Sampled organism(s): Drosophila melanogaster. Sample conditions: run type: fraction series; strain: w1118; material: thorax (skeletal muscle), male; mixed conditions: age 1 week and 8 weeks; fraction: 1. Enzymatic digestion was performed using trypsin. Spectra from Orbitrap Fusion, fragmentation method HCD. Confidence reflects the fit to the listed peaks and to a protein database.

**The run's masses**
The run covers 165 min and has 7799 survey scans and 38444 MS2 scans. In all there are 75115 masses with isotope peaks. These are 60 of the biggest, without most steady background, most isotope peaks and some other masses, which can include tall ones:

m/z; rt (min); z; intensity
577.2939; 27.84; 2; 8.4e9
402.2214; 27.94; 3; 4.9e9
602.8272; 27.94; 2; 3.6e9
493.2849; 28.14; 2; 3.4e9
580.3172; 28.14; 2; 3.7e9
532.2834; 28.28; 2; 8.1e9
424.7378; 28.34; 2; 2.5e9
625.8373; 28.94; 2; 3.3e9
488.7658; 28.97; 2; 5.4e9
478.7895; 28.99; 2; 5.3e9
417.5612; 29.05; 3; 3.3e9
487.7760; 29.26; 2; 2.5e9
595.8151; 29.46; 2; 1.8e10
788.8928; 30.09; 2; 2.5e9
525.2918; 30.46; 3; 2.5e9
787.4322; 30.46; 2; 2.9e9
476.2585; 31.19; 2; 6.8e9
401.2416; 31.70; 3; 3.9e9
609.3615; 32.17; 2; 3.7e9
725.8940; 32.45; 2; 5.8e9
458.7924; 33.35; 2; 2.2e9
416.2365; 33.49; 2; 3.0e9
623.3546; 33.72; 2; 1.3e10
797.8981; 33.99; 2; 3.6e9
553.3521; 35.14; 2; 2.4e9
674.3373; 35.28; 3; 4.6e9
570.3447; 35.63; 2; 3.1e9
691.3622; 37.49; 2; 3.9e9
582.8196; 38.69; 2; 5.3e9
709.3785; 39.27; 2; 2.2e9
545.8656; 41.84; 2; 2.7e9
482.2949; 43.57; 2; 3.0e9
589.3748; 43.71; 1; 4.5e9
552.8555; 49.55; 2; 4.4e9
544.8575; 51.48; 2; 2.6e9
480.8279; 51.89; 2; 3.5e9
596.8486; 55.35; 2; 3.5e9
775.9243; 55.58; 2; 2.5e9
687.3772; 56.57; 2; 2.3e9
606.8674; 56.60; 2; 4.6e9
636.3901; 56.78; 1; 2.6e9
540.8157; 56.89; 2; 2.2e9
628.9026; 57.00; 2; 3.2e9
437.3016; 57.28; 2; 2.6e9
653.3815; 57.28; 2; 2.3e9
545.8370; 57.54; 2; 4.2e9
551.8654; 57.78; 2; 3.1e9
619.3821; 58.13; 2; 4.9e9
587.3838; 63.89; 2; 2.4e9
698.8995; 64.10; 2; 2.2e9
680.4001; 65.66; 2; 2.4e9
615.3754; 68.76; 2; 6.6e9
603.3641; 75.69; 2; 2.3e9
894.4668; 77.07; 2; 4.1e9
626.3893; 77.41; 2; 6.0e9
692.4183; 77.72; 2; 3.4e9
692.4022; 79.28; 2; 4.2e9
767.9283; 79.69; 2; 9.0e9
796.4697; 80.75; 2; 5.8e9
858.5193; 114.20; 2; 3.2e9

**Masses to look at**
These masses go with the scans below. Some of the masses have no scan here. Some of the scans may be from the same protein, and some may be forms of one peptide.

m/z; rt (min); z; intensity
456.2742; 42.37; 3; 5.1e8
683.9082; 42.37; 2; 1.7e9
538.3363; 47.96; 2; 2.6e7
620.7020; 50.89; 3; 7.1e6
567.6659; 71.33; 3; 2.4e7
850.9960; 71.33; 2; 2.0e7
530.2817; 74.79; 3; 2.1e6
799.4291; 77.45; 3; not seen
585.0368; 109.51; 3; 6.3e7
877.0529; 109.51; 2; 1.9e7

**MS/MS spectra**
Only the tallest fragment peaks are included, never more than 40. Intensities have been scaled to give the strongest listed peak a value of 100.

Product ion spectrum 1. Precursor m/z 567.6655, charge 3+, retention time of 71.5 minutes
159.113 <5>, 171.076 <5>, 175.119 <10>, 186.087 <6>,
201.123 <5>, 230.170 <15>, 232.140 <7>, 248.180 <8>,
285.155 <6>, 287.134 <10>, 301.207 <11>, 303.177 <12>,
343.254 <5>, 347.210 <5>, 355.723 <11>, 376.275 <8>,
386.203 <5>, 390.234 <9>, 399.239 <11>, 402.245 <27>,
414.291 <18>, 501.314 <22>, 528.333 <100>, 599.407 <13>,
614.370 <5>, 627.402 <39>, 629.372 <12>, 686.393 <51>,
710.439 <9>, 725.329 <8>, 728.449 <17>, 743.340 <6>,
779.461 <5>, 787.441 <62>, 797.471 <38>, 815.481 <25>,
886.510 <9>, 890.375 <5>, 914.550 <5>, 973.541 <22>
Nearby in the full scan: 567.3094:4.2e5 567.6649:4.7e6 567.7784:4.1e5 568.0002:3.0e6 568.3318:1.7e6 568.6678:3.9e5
Match: [TMT6plex]-ALNVTSVTGQVVAGR (near certain)
Peak assignments:
159.113 <5> <n/a>, 171.076 <5> <n/a>, 175.119 <10> <y1>, 186.087 <6> <internal-GQ>,
201.123 <5> <internal-VT>, 230.170 <15> <cleaved tag>, 232.140 <7> <y2>, 248.180 <8> <n/a>,
285.155 <6> <internal-GQV>, 287.134 <10> <internal-TGQ>, 301.207 <11> <b1>, 303.177 <12> <y3>,
343.254 <5> <n/a>, 347.210 <5> <n/a>, 355.723 <11> <n/a>, 376.275 <8> <n/a>,
386.203 <5> <internal-VTGQ>, 390.234 <9> <n/a>, 399.239 <11> <n/a>, 402.245 <27> <y4>,
414.291 <18> <b2>, 501.314 <22> <y5>, 528.333 <100> <b3>, 599.407 <13> <a4>,
614.370 <5> <n/a>, 627.402 <39> <b4>, 629.372 <12> <y6>, 686.393 <51> <y7>,
710.439 <9> <b5-H2O>, 725.329 <8> <n/a>, 728.449 <17> <b5>, 743.340 <6> <n/a>,
779.461 <5> <n/a>, 787.441 <62> <y8>, 797.471 <38> <b6-H2O>, 815.481 <25> <b6>,
886.510 <9> <y9>, 890.375 <5> <n/a>, 914.550 <5> <b7>, 973.541 <22> <y10>

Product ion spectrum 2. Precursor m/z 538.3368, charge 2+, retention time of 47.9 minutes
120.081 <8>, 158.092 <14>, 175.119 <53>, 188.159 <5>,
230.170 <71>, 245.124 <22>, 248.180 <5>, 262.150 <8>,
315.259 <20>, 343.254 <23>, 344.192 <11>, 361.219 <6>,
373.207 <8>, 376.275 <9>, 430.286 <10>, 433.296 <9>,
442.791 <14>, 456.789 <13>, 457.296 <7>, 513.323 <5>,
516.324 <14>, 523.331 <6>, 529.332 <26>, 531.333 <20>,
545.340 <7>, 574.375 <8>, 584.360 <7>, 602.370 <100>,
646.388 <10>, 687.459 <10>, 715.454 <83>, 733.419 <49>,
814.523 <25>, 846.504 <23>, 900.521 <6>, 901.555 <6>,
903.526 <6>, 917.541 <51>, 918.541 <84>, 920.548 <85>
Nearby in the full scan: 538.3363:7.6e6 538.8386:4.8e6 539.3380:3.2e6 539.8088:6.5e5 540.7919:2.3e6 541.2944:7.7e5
Match: [TMT6plex]-LSTAIVSR (near certain)
Peak assignments:
120.081 <8> <n/a>, 158.092 <14> <y1-NH3>, 175.119 <53> <y1>, 188.159 <5> <n/a>,
230.170 <71> <cleaved tag>, 245.124 <22> <y2-NH3>, 248.180 <5> <n/a>, 262.150 <8> <y2>,
315.259 <20> <a1>, 343.254 <23> <b1>, 344.192 <11> <y3-NH3>, 361.219 <6> <y3>,
373.207 <8> <internal-STAI>, 376.275 <9> <n/a>, 430.286 <10> <b2>, 433.296 <9> <n/a>,
442.791 <14> <n/a>, 456.789 <13> <n/a>, 457.296 <7> <n/a>, 513.323 <5> <b3-H2O>,
516.324 <14> <n/a>, 523.331 <6> <n/a>, 529.332 <26> <precursor-H2O++>, 531.333 <20> <b3>,
545.340 <7> <y5>, 574.375 <8> <a4>, 584.360 <7> <b4-H2O>, 602.370 <100> <b4>,
646.388 <10> <y6>, 687.459 <10> <a5>, 715.454 <83> <b5>, 733.419 <49> <y7>,
814.523 <25> <b6>, 846.504 <23> <n/a>, 900.521 <6> <n/a>, 901.555 <6> <b7>,
903.526 <6> <n/a>, 917.541 <51> <n/a>, 918.541 <84> <n/a>, 920.548 <85> <n/a>

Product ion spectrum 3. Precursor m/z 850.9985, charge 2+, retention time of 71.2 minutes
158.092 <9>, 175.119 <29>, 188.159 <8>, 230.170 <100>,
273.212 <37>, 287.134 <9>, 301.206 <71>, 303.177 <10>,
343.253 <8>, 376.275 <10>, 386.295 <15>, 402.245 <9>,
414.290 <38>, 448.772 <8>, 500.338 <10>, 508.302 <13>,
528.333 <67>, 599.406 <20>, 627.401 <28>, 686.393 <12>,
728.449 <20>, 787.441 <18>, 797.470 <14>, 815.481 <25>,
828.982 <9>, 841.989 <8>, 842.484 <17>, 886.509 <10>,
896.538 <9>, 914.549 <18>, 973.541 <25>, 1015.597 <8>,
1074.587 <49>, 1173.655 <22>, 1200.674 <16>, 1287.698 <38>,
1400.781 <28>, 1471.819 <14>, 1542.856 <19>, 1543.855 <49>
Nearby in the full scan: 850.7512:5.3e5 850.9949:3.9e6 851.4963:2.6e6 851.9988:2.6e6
The same neutral mass as scan 1, at another charge and at about the same time. Recurring here: that scan's b7, y1, y3, y4, y7, y8, y9 and y10.
Match: [TMT6plex]-ALNVTSVTGQVVAGR (near certain)
Peak assignments:
158.092 <9> <y1-NH3>, 175.119 <29> <y1>, 188.159 <8> <n/a>, 230.170 <100> <cleaved tag>,
273.212 <37> <a1>, 287.134 <9> <internal-TGQ>, 301.206 <71> <b1>, 303.177 <10> <y3>,
343.253 <8> <n/a>, 376.275 <10> <n/a>, 386.295 <15> <a2>, 402.245 <9> <y4>,
414.290 <38> <b2>, 448.772 <8> <n/a>, 500.338 <10> <a3>, 508.302 <13> <n/a>,
528.333 <67> <b3>, 599.406 <20> <a4>, 627.401 <28> <b4>, 686.393 <12> <y7>,
728.449 <20> <b5>, 787.441 <18> <y8>, 797.470 <14> <b6-H2O>, 815.481 <25> <b6>,
828.982 <9> <n/a>, 841.989 <8> <precursor-H2O++>, 842.484 <17> <precursor-NH3++>, 886.509 <10> <y9>,
896.538 <9> <b7-H2O>, 914.549 <18> <b7>, 973.541 <25> <y10>, 1015.597 <8> <b8>,
1074.587 <49> <y11>, 1173.655 <22> <y12>, 1200.674 <16> <b10>, 1287.698 <38> <y13>,
1400.781 <28> <y14>, 1471.819 <14> <n/a>, 1542.856 <19> <n/a>, 1543.855 <49> <n/a>

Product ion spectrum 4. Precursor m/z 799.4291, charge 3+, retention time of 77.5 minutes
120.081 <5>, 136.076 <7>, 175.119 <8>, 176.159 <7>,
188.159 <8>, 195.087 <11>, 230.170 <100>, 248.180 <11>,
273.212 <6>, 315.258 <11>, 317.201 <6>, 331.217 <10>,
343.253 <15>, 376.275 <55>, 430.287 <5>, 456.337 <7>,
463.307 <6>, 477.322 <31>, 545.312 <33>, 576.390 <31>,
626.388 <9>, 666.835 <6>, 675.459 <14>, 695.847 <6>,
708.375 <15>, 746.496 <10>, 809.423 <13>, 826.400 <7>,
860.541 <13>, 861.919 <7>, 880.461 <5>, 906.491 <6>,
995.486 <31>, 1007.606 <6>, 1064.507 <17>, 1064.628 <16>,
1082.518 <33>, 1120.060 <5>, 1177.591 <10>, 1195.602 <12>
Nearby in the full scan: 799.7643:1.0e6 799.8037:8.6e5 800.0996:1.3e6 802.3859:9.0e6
Match: [TMT6plex]-TVDYTADSIHGFNAVVTK[TMT6plex] (near certain)
Peak assignments:
120.081 <5> <imm F>, 136.076 <7> <imm Y>, 175.119 <8> <n/a>, 176.159 <7> <n/a>,
188.159 <8> <n/a>, 195.087 <11> <internal-HG>, 230.170 <100> <cleaved tag>, 248.180 <11> <n/a>,
273.212 <6> <n/a>, 315.258 <11> <n/a>, 317.201 <6> <n/a>, 331.217 <10> <b1>,
343.253 <15> <n/a>, 376.275 <55> <y1>, 430.287 <5> <b2>, 456.337 <7> <n/a>,
463.307 <6> <n/a>, 477.322 <31> <y2>, 545.312 <33> <b3>, 576.390 <31> <y3>,
626.388 <9> <n/a>, 666.835 <6> <b10++>, 675.459 <14> <y4>, 695.847 <6> <n/a>,
708.375 <15> <b4>, 746.496 <10> <y5>, 809.423 <13> <b5>, 826.400 <7> <n/a>,
860.541 <13> <y6>, 861.919 <7> <n/a>, 880.461 <5> <b6>, 906.491 <6> <n/a>,
995.486 <31> <b7>, 1007.606 <6> <y7>, 1064.507 <17> <b8-H2O>, 1064.628 <16> <y8>,
1082.518 <33> <b8>, 1120.060 <5> <n/a>, 1177.591 <10> <b9-H2O>, 1195.602 <12> <b9>

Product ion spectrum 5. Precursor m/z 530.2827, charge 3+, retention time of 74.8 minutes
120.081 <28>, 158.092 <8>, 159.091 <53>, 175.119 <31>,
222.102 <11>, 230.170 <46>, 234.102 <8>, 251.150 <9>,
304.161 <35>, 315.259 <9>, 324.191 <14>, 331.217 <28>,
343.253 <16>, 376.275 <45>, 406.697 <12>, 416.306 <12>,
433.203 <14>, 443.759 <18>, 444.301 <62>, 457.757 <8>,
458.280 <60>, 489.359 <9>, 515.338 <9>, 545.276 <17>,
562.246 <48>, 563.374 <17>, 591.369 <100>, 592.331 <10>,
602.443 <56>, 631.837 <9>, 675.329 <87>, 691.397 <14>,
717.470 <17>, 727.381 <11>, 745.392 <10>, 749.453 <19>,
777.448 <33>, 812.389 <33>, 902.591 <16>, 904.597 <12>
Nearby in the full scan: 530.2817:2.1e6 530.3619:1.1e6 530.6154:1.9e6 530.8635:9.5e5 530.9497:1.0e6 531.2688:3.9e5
Match: [TMT6plex]-TIFWHLEEER (near certain)
Peak assignments:
120.081 <28> <imm F>, 158.092 <8> <y1-NH3>, 159.091 <53> <imm W>, 175.119 <31> <y1>,
222.102 <11> <n/a>, 230.170 <46> <cleaved tag>, 234.102 <8> <n/a>, 251.150 <9> <internal-HL>,
304.161 <35> <y2>, 315.259 <9> <n/a>, 324.191 <14> <n/a>, 331.217 <28> <b1>,
343.253 <16> <n/a>, 376.275 <45> <n/a>, 406.697 <12> <y6++>, 416.306 <12> <a2>,
433.203 <14> <y3>, 443.759 <18> <n/a>, 444.301 <62> <b2>, 457.757 <8> <b5++>,
458.280 <60> <n/a>, 489.359 <9> <n/a>, 515.338 <9> <n/a>, 545.276 <17> <n/a>,
562.246 <48> <y4>, 563.374 <17> <a3>, 591.369 <100> <b3>, 592.331 <10> <n/a>,
602.443 <56> <n/a>, 631.837 <9> <n/a>, 675.329 <87> <y5>, 691.397 <14> <n/a>,
717.470 <17> <n/a>, 727.381 <11> <n/a>, 745.392 <10> <n/a>, 749.453 <19> <a4>,
777.448 <33> <b4>, 812.389 <33> <y6>, 902.591 <16> <n/a>, 904.597 <12> <n/a>

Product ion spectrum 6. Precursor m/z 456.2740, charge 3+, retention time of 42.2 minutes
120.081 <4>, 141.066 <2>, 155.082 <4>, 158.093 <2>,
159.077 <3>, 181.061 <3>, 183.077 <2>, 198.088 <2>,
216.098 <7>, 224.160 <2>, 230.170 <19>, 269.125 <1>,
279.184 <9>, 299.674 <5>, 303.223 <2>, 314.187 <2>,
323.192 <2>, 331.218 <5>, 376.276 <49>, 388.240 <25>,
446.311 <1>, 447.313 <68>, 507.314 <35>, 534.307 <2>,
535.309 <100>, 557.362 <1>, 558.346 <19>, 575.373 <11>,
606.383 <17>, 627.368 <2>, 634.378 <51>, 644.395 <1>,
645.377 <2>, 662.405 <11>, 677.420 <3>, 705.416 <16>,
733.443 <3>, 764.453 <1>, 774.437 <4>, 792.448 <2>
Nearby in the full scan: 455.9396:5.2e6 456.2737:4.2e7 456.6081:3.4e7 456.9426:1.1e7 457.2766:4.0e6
Match: [TMT6plex]-TGFVASQAK[TMT6plex] (near certain)
Peak assignments:
120.081 <4> <imm F>, 141.066 <2> <internal-AS-H2O>, 155.082 <4> <n/a>, 158.093 <2> <n/a>,
159.077 <3> <internal-AS>, 181.061 <3> <n/a>, 183.077 <2> <n/a>, 198.088 <2> <internal-SQ-H2O>,
216.098 <7> <internal-SQ>, 224.160 <2> <y2++>, 230.170 <19> <cleaved tag>, 269.125 <1> <n/a>,
279.184 <9> <n/a>, 299.674 <5> <n/a>, 303.223 <2> <a1>, 314.187 <2> <n/a>,
323.192 <2> <y4-NH3++>, 331.218 <5> <b1>, 376.276 <49> <y1>, 388.240 <25> <b2>,
446.311 <1> <n/a>, 447.313 <68> <y2>, 507.314 <35> <a3>, 534.307 <2> <n/a>,
535.309 <100> <b3>, 557.362 <1> <y3-H2O>, 558.346 <19> <y3-NH3>, 575.373 <11> <y3>,
606.383 <17> <a4>, 627.368 <2> <n/a>, 634.378 <51> <b4>, 644.395 <1> <y4-H2O>,
645.377 <2> <y4-NH3>, 662.405 <11> <y4>, 677.420 <3> <a5>, 705.416 <16> <b5>,
733.443 <3> <y5>, 764.453 <1> <a6>, 774.437 <4> <b6-H2O>, 792.448 <2> <b6>

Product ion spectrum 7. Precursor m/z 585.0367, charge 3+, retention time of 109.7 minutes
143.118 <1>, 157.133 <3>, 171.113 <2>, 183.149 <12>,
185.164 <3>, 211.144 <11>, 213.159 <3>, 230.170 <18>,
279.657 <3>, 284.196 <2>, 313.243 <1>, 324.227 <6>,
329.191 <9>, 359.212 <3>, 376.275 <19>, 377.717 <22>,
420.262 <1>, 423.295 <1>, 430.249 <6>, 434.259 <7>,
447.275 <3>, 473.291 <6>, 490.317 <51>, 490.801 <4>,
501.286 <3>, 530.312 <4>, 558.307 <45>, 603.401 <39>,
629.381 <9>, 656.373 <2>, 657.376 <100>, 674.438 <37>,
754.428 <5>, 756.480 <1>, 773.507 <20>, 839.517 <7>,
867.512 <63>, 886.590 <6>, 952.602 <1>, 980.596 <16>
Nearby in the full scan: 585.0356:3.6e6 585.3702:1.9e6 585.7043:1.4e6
Match: [TMT6plex]-EAQVPIIVALNK[TMT6plex] (near certain)
Peak assignments:
143.118 <1> <internal-VA-CO>, 157.133 <3> <n/a>, 171.113 <2> <internal-VA>, 183.149 <12> <internal-PI-CO>,
185.164 <3> <internal-IV-CO>, 211.144 <11> <internal-PI>, 213.159 <3> <internal-IV>, 230.170 <18> <cleaved tag>,
279.657 <3> <n/a>, 284.196 <2> <internal-IVA>, 313.243 <1> <n/a>, 324.227 <6> <internal-PII>,
329.191 <9> <n/a>, 359.212 <3> <b1>, 376.275 <19> <y1>, 377.717 <22> <n/a>,
420.262 <1> <n/a>, 423.295 <1> <internal-VPII>, 430.249 <6> <b2>, 434.259 <7> <n/a>,
447.275 <3> <n/a>, 473.291 <6> <y2-NH3>, 490.317 <51> <y2>, 490.801 <4> <n/a>,
501.286 <3> <n/a>, 530.312 <4> <a3>, 558.307 <45> <b3>, 603.401 <39> <y3>,
629.381 <9> <a4>, 656.373 <2> <n/a>, 657.376 <100> <b4>, 674.438 <37> <y4>,
754.428 <5> <b5>, 756.480 <1> <y5-NH3>, 773.507 <20> <y5>, 839.517 <7> <a6>,
867.512 <63> <b6>, 886.590 <6> <y6>, 952.602 <1> <a7>, 980.596 <16> <b7>

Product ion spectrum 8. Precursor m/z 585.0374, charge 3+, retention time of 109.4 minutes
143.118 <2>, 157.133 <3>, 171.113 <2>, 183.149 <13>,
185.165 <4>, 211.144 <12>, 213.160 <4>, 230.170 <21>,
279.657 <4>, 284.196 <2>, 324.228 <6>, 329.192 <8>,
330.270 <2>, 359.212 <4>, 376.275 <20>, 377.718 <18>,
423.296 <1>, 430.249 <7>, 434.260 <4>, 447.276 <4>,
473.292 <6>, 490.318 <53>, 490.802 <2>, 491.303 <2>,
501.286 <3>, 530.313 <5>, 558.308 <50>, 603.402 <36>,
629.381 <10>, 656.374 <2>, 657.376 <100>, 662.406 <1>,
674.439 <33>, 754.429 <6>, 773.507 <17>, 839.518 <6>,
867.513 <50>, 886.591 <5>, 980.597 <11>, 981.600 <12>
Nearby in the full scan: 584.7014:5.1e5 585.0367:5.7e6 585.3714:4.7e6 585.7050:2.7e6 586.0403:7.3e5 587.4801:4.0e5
Same precursor as scan 7 and at about the same time. Recurring here: scan 7's b6, b7, y1, y2, y3, y4, y5 and y6.
Match: [TMT6plex]-EAQVPIIVALNK[TMT6plex] (near certain)
Peak assignments:
143.118 <2> <internal-VA-CO>, 157.133 <3> <n/a>, 171.113 <2> <internal-VA>, 183.149 <13> <internal-PI-CO>,
185.165 <4> <internal-IV-CO>, 211.144 <12> <internal-PI>, 213.160 <4> <internal-IV>, 230.170 <21> <cleaved tag>,
279.657 <4> <n/a>, 284.196 <2> <internal-IVA>, 324.228 <6> <internal-PII>, 329.192 <8> <n/a>,
330.270 <2> <n/a>, 359.212 <4> <b1>, 376.275 <20> <y1>, 377.718 <18> <n/a>,
423.296 <1> <internal-VPII>, 430.249 <7> <b2>, 434.260 <4> <n/a>, 447.276 <4> <n/a>,
473.292 <6> <y2-NH3>, 490.318 <53> <y2>, 490.802 <2> <n/a>, 491.303 <2> <n/a>,
501.286 <3> <n/a>, 530.313 <5> <a3>, 558.308 <50> <b3>, 603.402 <36> <y3>,
629.381 <10> <a4>, 656.374 <2> <n/a>, 657.376 <100> <b4>, 662.406 <1> <n/a>,
674.439 <33> <y4>, 754.429 <6> <b5>, 773.507 <17> <y5>, 839.518 <6> <a6>,
867.513 <50> <b6>, 886.591 <5> <y6>, 980.597 <11> <b7>, 981.600 <12> <b7 iso1>

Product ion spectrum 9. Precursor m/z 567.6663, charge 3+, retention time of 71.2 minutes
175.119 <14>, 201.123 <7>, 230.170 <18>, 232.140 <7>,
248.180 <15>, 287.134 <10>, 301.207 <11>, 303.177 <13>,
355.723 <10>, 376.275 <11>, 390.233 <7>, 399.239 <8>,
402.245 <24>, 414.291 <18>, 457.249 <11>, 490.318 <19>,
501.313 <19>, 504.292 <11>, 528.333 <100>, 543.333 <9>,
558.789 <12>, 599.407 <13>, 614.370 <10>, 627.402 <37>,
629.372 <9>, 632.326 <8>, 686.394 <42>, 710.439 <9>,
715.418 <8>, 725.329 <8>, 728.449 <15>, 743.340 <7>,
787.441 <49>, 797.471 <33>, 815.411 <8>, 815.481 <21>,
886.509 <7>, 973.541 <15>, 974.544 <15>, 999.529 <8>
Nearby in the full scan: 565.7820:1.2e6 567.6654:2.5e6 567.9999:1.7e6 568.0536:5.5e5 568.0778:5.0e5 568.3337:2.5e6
The same precursor as scan 1 and at about the same time. The peaks in common include scan 1's y3, y4, y5, y6, y7, y8, y9 and y10.
Match: [TMT6plex]-ALNVTSVTGQVVAGR (near certain)
Peak assignments:
175.119 <14> <y1>, 201.123 <7> <internal-VT>, 230.170 <18> <cleaved tag>, 232.140 <7> <y2>,
248.180 <15> <n/a>, 287.134 <10> <internal-TGQ>, 301.207 <11> <b1>, 303.177 <13> <y3>,
355.723 <10> <n/a>, 376.275 <11> <n/a>, 390.233 <7> <n/a>, 399.239 <8> <n/a>,
402.245 <24> <y4>, 414.291 <18> <b2>, 457.249 <11> <n/a>, 490.318 <19> <n/a>,
501.313 <19> <y5>, 504.292 <11> <n/a>, 528.333 <100> <b3>, 543.333 <9> <n/a>,
558.789 <12> <n/a>, 599.407 <13> <a4>, 614.370 <10> <n/a>, 627.402 <37> <b4>,
629.372 <9> <y6>, 632.326 <8> <n/a>, 686.394 <42> <y7>, 710.439 <9> <b5-H2O>,
715.418 <8> <n/a>, 725.329 <8> <n/a>, 728.449 <15> <b5>, 743.340 <7> <n/a>,
787.441 <49> <y8>, 797.471 <33> <b6-H2O>, 815.411 <8> <n/a>, 815.481 <21> <b6>,
886.509 <7> <y9>, 973.541 <15> <y10>, 974.544 <15> <y10 iso1>, 999.529 <8> <n/a>

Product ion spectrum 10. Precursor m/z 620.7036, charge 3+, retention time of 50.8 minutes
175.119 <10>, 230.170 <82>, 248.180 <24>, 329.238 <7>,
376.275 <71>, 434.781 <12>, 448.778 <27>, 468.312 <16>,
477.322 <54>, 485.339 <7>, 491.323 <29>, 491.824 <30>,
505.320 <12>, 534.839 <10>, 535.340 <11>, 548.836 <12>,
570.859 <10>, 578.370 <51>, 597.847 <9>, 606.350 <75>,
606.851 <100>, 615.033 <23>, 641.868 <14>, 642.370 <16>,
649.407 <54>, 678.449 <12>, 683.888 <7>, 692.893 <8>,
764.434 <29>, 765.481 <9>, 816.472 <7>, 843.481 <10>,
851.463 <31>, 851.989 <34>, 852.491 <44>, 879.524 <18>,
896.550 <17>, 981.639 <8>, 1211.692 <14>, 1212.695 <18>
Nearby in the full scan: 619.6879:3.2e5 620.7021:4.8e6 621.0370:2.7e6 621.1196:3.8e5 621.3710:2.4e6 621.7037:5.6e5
Match: [TMT6plex]-VRPLSNLSDATTK[TMT6plex] (near certain)
Peak assignments:
175.119 <10> <n/a>, 230.170 <82> <cleaved tag>, 248.180 <24> <n/a>, 329.238 <7> <b1>,
376.275 <71> <y1>, 434.781 <12> <n/a>, 448.778 <27> <b6++>, 468.312 <16> <b2-NH3>,
477.322 <54> <y2>, 485.339 <7> <b2>, 491.323 <29> <n/a>, 491.824 <30> <n/a>,
505.320 <12> <b7++>, 534.839 <10> <n/a>, 535.340 <11> <n/a>, 548.836 <12> <b8++>,
570.859 <10> <n/a>, 578.370 <51> <y3>, 597.847 <9> <n/a>, 606.350 <75> <b9++>,
606.851 <100> <b9++ iso1>, 615.033 <23> <precursor-NH3+++>, 641.868 <14> <b10++>, 642.370 <16> <b10++ iso1>,
649.407 <54> <y4>, 678.449 <12> <b4-NH3>, 683.888 <7> <n/a>, 692.893 <8> <n/a>,
764.434 <29> <y5>, 765.481 <9> <b5-NH3>, 816.472 <7> <n/a>, 843.481 <10> <n/a>,
851.463 <31> <y6>, 851.989 <34> <n/a>, 852.491 <44> <n/a>, 879.524 <18> <b6-NH3>,
896.550 <17> <b6>, 981.639 <8> <n/a>, 1211.692 <14> <b9>, 1212.695 <18> <b9 iso1>

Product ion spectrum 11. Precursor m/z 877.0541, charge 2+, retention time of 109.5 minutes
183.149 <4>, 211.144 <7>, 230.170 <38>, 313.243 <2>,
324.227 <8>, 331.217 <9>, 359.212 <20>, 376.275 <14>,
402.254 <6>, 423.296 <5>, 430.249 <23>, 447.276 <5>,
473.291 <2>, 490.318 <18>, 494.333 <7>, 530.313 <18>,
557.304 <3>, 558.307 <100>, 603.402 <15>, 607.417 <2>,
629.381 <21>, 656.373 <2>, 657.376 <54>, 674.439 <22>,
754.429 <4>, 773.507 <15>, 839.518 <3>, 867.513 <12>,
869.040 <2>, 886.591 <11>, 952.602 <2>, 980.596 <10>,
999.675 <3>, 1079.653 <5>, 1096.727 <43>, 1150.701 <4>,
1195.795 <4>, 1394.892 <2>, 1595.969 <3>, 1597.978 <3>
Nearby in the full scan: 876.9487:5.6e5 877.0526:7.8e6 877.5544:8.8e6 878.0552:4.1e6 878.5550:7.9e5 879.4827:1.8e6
The same neutral mass as scan 8, at another charge and at about the same time. The peaks in common include that scan's b6, b7, y1, y2, y3, y4, y5 and y6.
Match: [TMT6plex]-EAQVPIIVALNK[TMT6plex] (near certain)
Peak assignments:
183.149 <4> <internal-PI-CO>, 211.144 <7> <internal-PI>, 230.170 <38> <cleaved tag>, 313.243 <2> <n/a>,
324.227 <8> <internal-PII>, 331.217 <9> <a1>, 359.212 <20> <b1>, 376.275 <14> <y1>,
402.254 <6> <a2>, 423.296 <5> <internal-VPII>, 430.249 <23> <b2>, 447.276 <5> <n/a>,
473.291 <2> <y2-NH3>, 490.318 <18> <y2>, 494.333 <7> <internal-PIIVA>, 530.313 <18> <a3>,
557.304 <3> <n/a>, 558.307 <100> <b3>, 603.402 <15> <y3>, 607.417 <2> <internal-PIIVAL>,
629.381 <21> <a4>, 656.373 <2> <n/a>, 657.376 <54> <b4>, 674.439 <22> <y4>,
754.429 <4> <b5>, 773.507 <15> <y5>, 839.518 <3> <a6>, 867.513 <12> <b6>,
869.040 <2> <n/a>, 886.591 <11> <y6>, 952.602 <2> <a7>, 980.596 <10> <b7>,
999.675 <3> <y7>, 1079.653 <5> <n/a>, 1096.727 <43> <y8>, 1150.701 <4> <b9>,
1195.795 <4> <y9>, 1394.892 <2> <y11>, 1595.969 <3> <n/a>, 1597.978 <3> <n/a>

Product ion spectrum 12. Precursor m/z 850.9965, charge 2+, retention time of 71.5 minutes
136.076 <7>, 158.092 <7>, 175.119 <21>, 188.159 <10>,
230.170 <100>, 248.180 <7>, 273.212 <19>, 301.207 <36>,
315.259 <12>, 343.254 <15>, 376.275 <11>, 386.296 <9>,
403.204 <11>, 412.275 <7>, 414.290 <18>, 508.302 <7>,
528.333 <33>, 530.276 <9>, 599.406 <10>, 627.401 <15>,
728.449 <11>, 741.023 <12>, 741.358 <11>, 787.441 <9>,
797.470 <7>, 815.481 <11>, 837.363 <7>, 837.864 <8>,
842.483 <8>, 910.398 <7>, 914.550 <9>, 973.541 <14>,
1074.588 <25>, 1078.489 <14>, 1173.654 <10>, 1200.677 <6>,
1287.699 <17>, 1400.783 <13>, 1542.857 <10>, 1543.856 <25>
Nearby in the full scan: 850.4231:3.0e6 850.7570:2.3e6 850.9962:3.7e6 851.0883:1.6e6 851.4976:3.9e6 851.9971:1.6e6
The same neutral mass as scan 9, at another charge and at about the same time. Recurring here: that scan's b2, b3, b4, b5, b6, y1, y8 and y10.
Match: [TMT6plex]-ALNVTSVTGQVVAGR (near certain)
Peak assignments:
136.076 <7> <n/a>, 158.092 <7> <y1-NH3>, 175.119 <21> <y1>, 188.159 <10> <n/a>,
230.170 <100> <cleaved tag>, 248.180 <7> <n/a>, 273.212 <19> <a1>, 301.207 <36> <b1>,
315.259 <12> <n/a>, 343.254 <15> <n/a>, 376.275 <11> <n/a>, 386.296 <9> <a2>,
403.204 <11> <n/a>, 412.275 <7> <n/a>, 414.290 <18> <b2>, 508.302 <7> <n/a>,
528.333 <33> <b3>, 530.276 <9> <n/a>, 599.406 <10> <a4>, 627.401 <15> <b4>,
728.449 <11> <b5>, 741.023 <12> <n/a>, 741.358 <11> <n/a>, 787.441 <9> <y8>,
797.470 <7> <b6-H2O>, 815.481 <11> <b6>, 837.363 <7> <n/a>, 837.864 <8> <n/a>,
842.483 <8> <precursor-NH3++>, 910.398 <7> <n/a>, 914.550 <9> <b7>, 973.541 <14> <y10>,
1074.588 <25> <y11>, 1078.489 <14> <n/a>, 1173.654 <10> <y12>, 1200.677 <6> <b10>,
1287.699 <17> <y13>, 1400.783 <13> <y14>, 1542.857 <10> <n/a>, 1543.856 <25> <n/a>

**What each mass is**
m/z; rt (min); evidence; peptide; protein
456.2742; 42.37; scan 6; [TMT6plex]-TGFVASQAK[TMT6plex]; Zasp52
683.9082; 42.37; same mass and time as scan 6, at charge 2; [TMT6plex]-TGFVASQAK[TMT6plex]; Zasp52
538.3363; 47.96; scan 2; [TMT6plex]-LSTAIVSR; mIF2
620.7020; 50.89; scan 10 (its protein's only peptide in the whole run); [TMT6plex]-VRPLSNLSDATTK[TMT6plex]; senju (rests on one peptide)
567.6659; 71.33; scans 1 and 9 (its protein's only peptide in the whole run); [TMT6plex]-ALNVTSVTGQVVAGR; GEO08281p1 (Q9VFI3) (rests on one peptide)
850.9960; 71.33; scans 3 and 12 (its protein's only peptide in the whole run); [TMT6plex]-ALNVTSVTGQVVAGR; GEO08281p1 (Q9VFI3) (rests on one peptide)
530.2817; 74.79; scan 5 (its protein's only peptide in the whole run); [TMT6plex]-TIFWHLEEER; MESR6 (rests on one peptide)
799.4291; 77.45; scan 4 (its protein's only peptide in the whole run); [TMT6plex]-TVDYTADSIHGFNAVVTK[TMT6plex]; Cpr62Bb (rests on one peptide)
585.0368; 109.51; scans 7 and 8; [TMT6plex]-EAQVPIIVALNK[TMT6plex]; mIF2
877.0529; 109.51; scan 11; [TMT6plex]-EAQVPIIVALNK[TMT6plex]; mIF2

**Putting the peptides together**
- Scans 2, 7, 8 and 11: 2 peptides of RE37995p (mIF2, Q8MS23). These scans cover residues 260-271 and 353-360 of its 696 residues.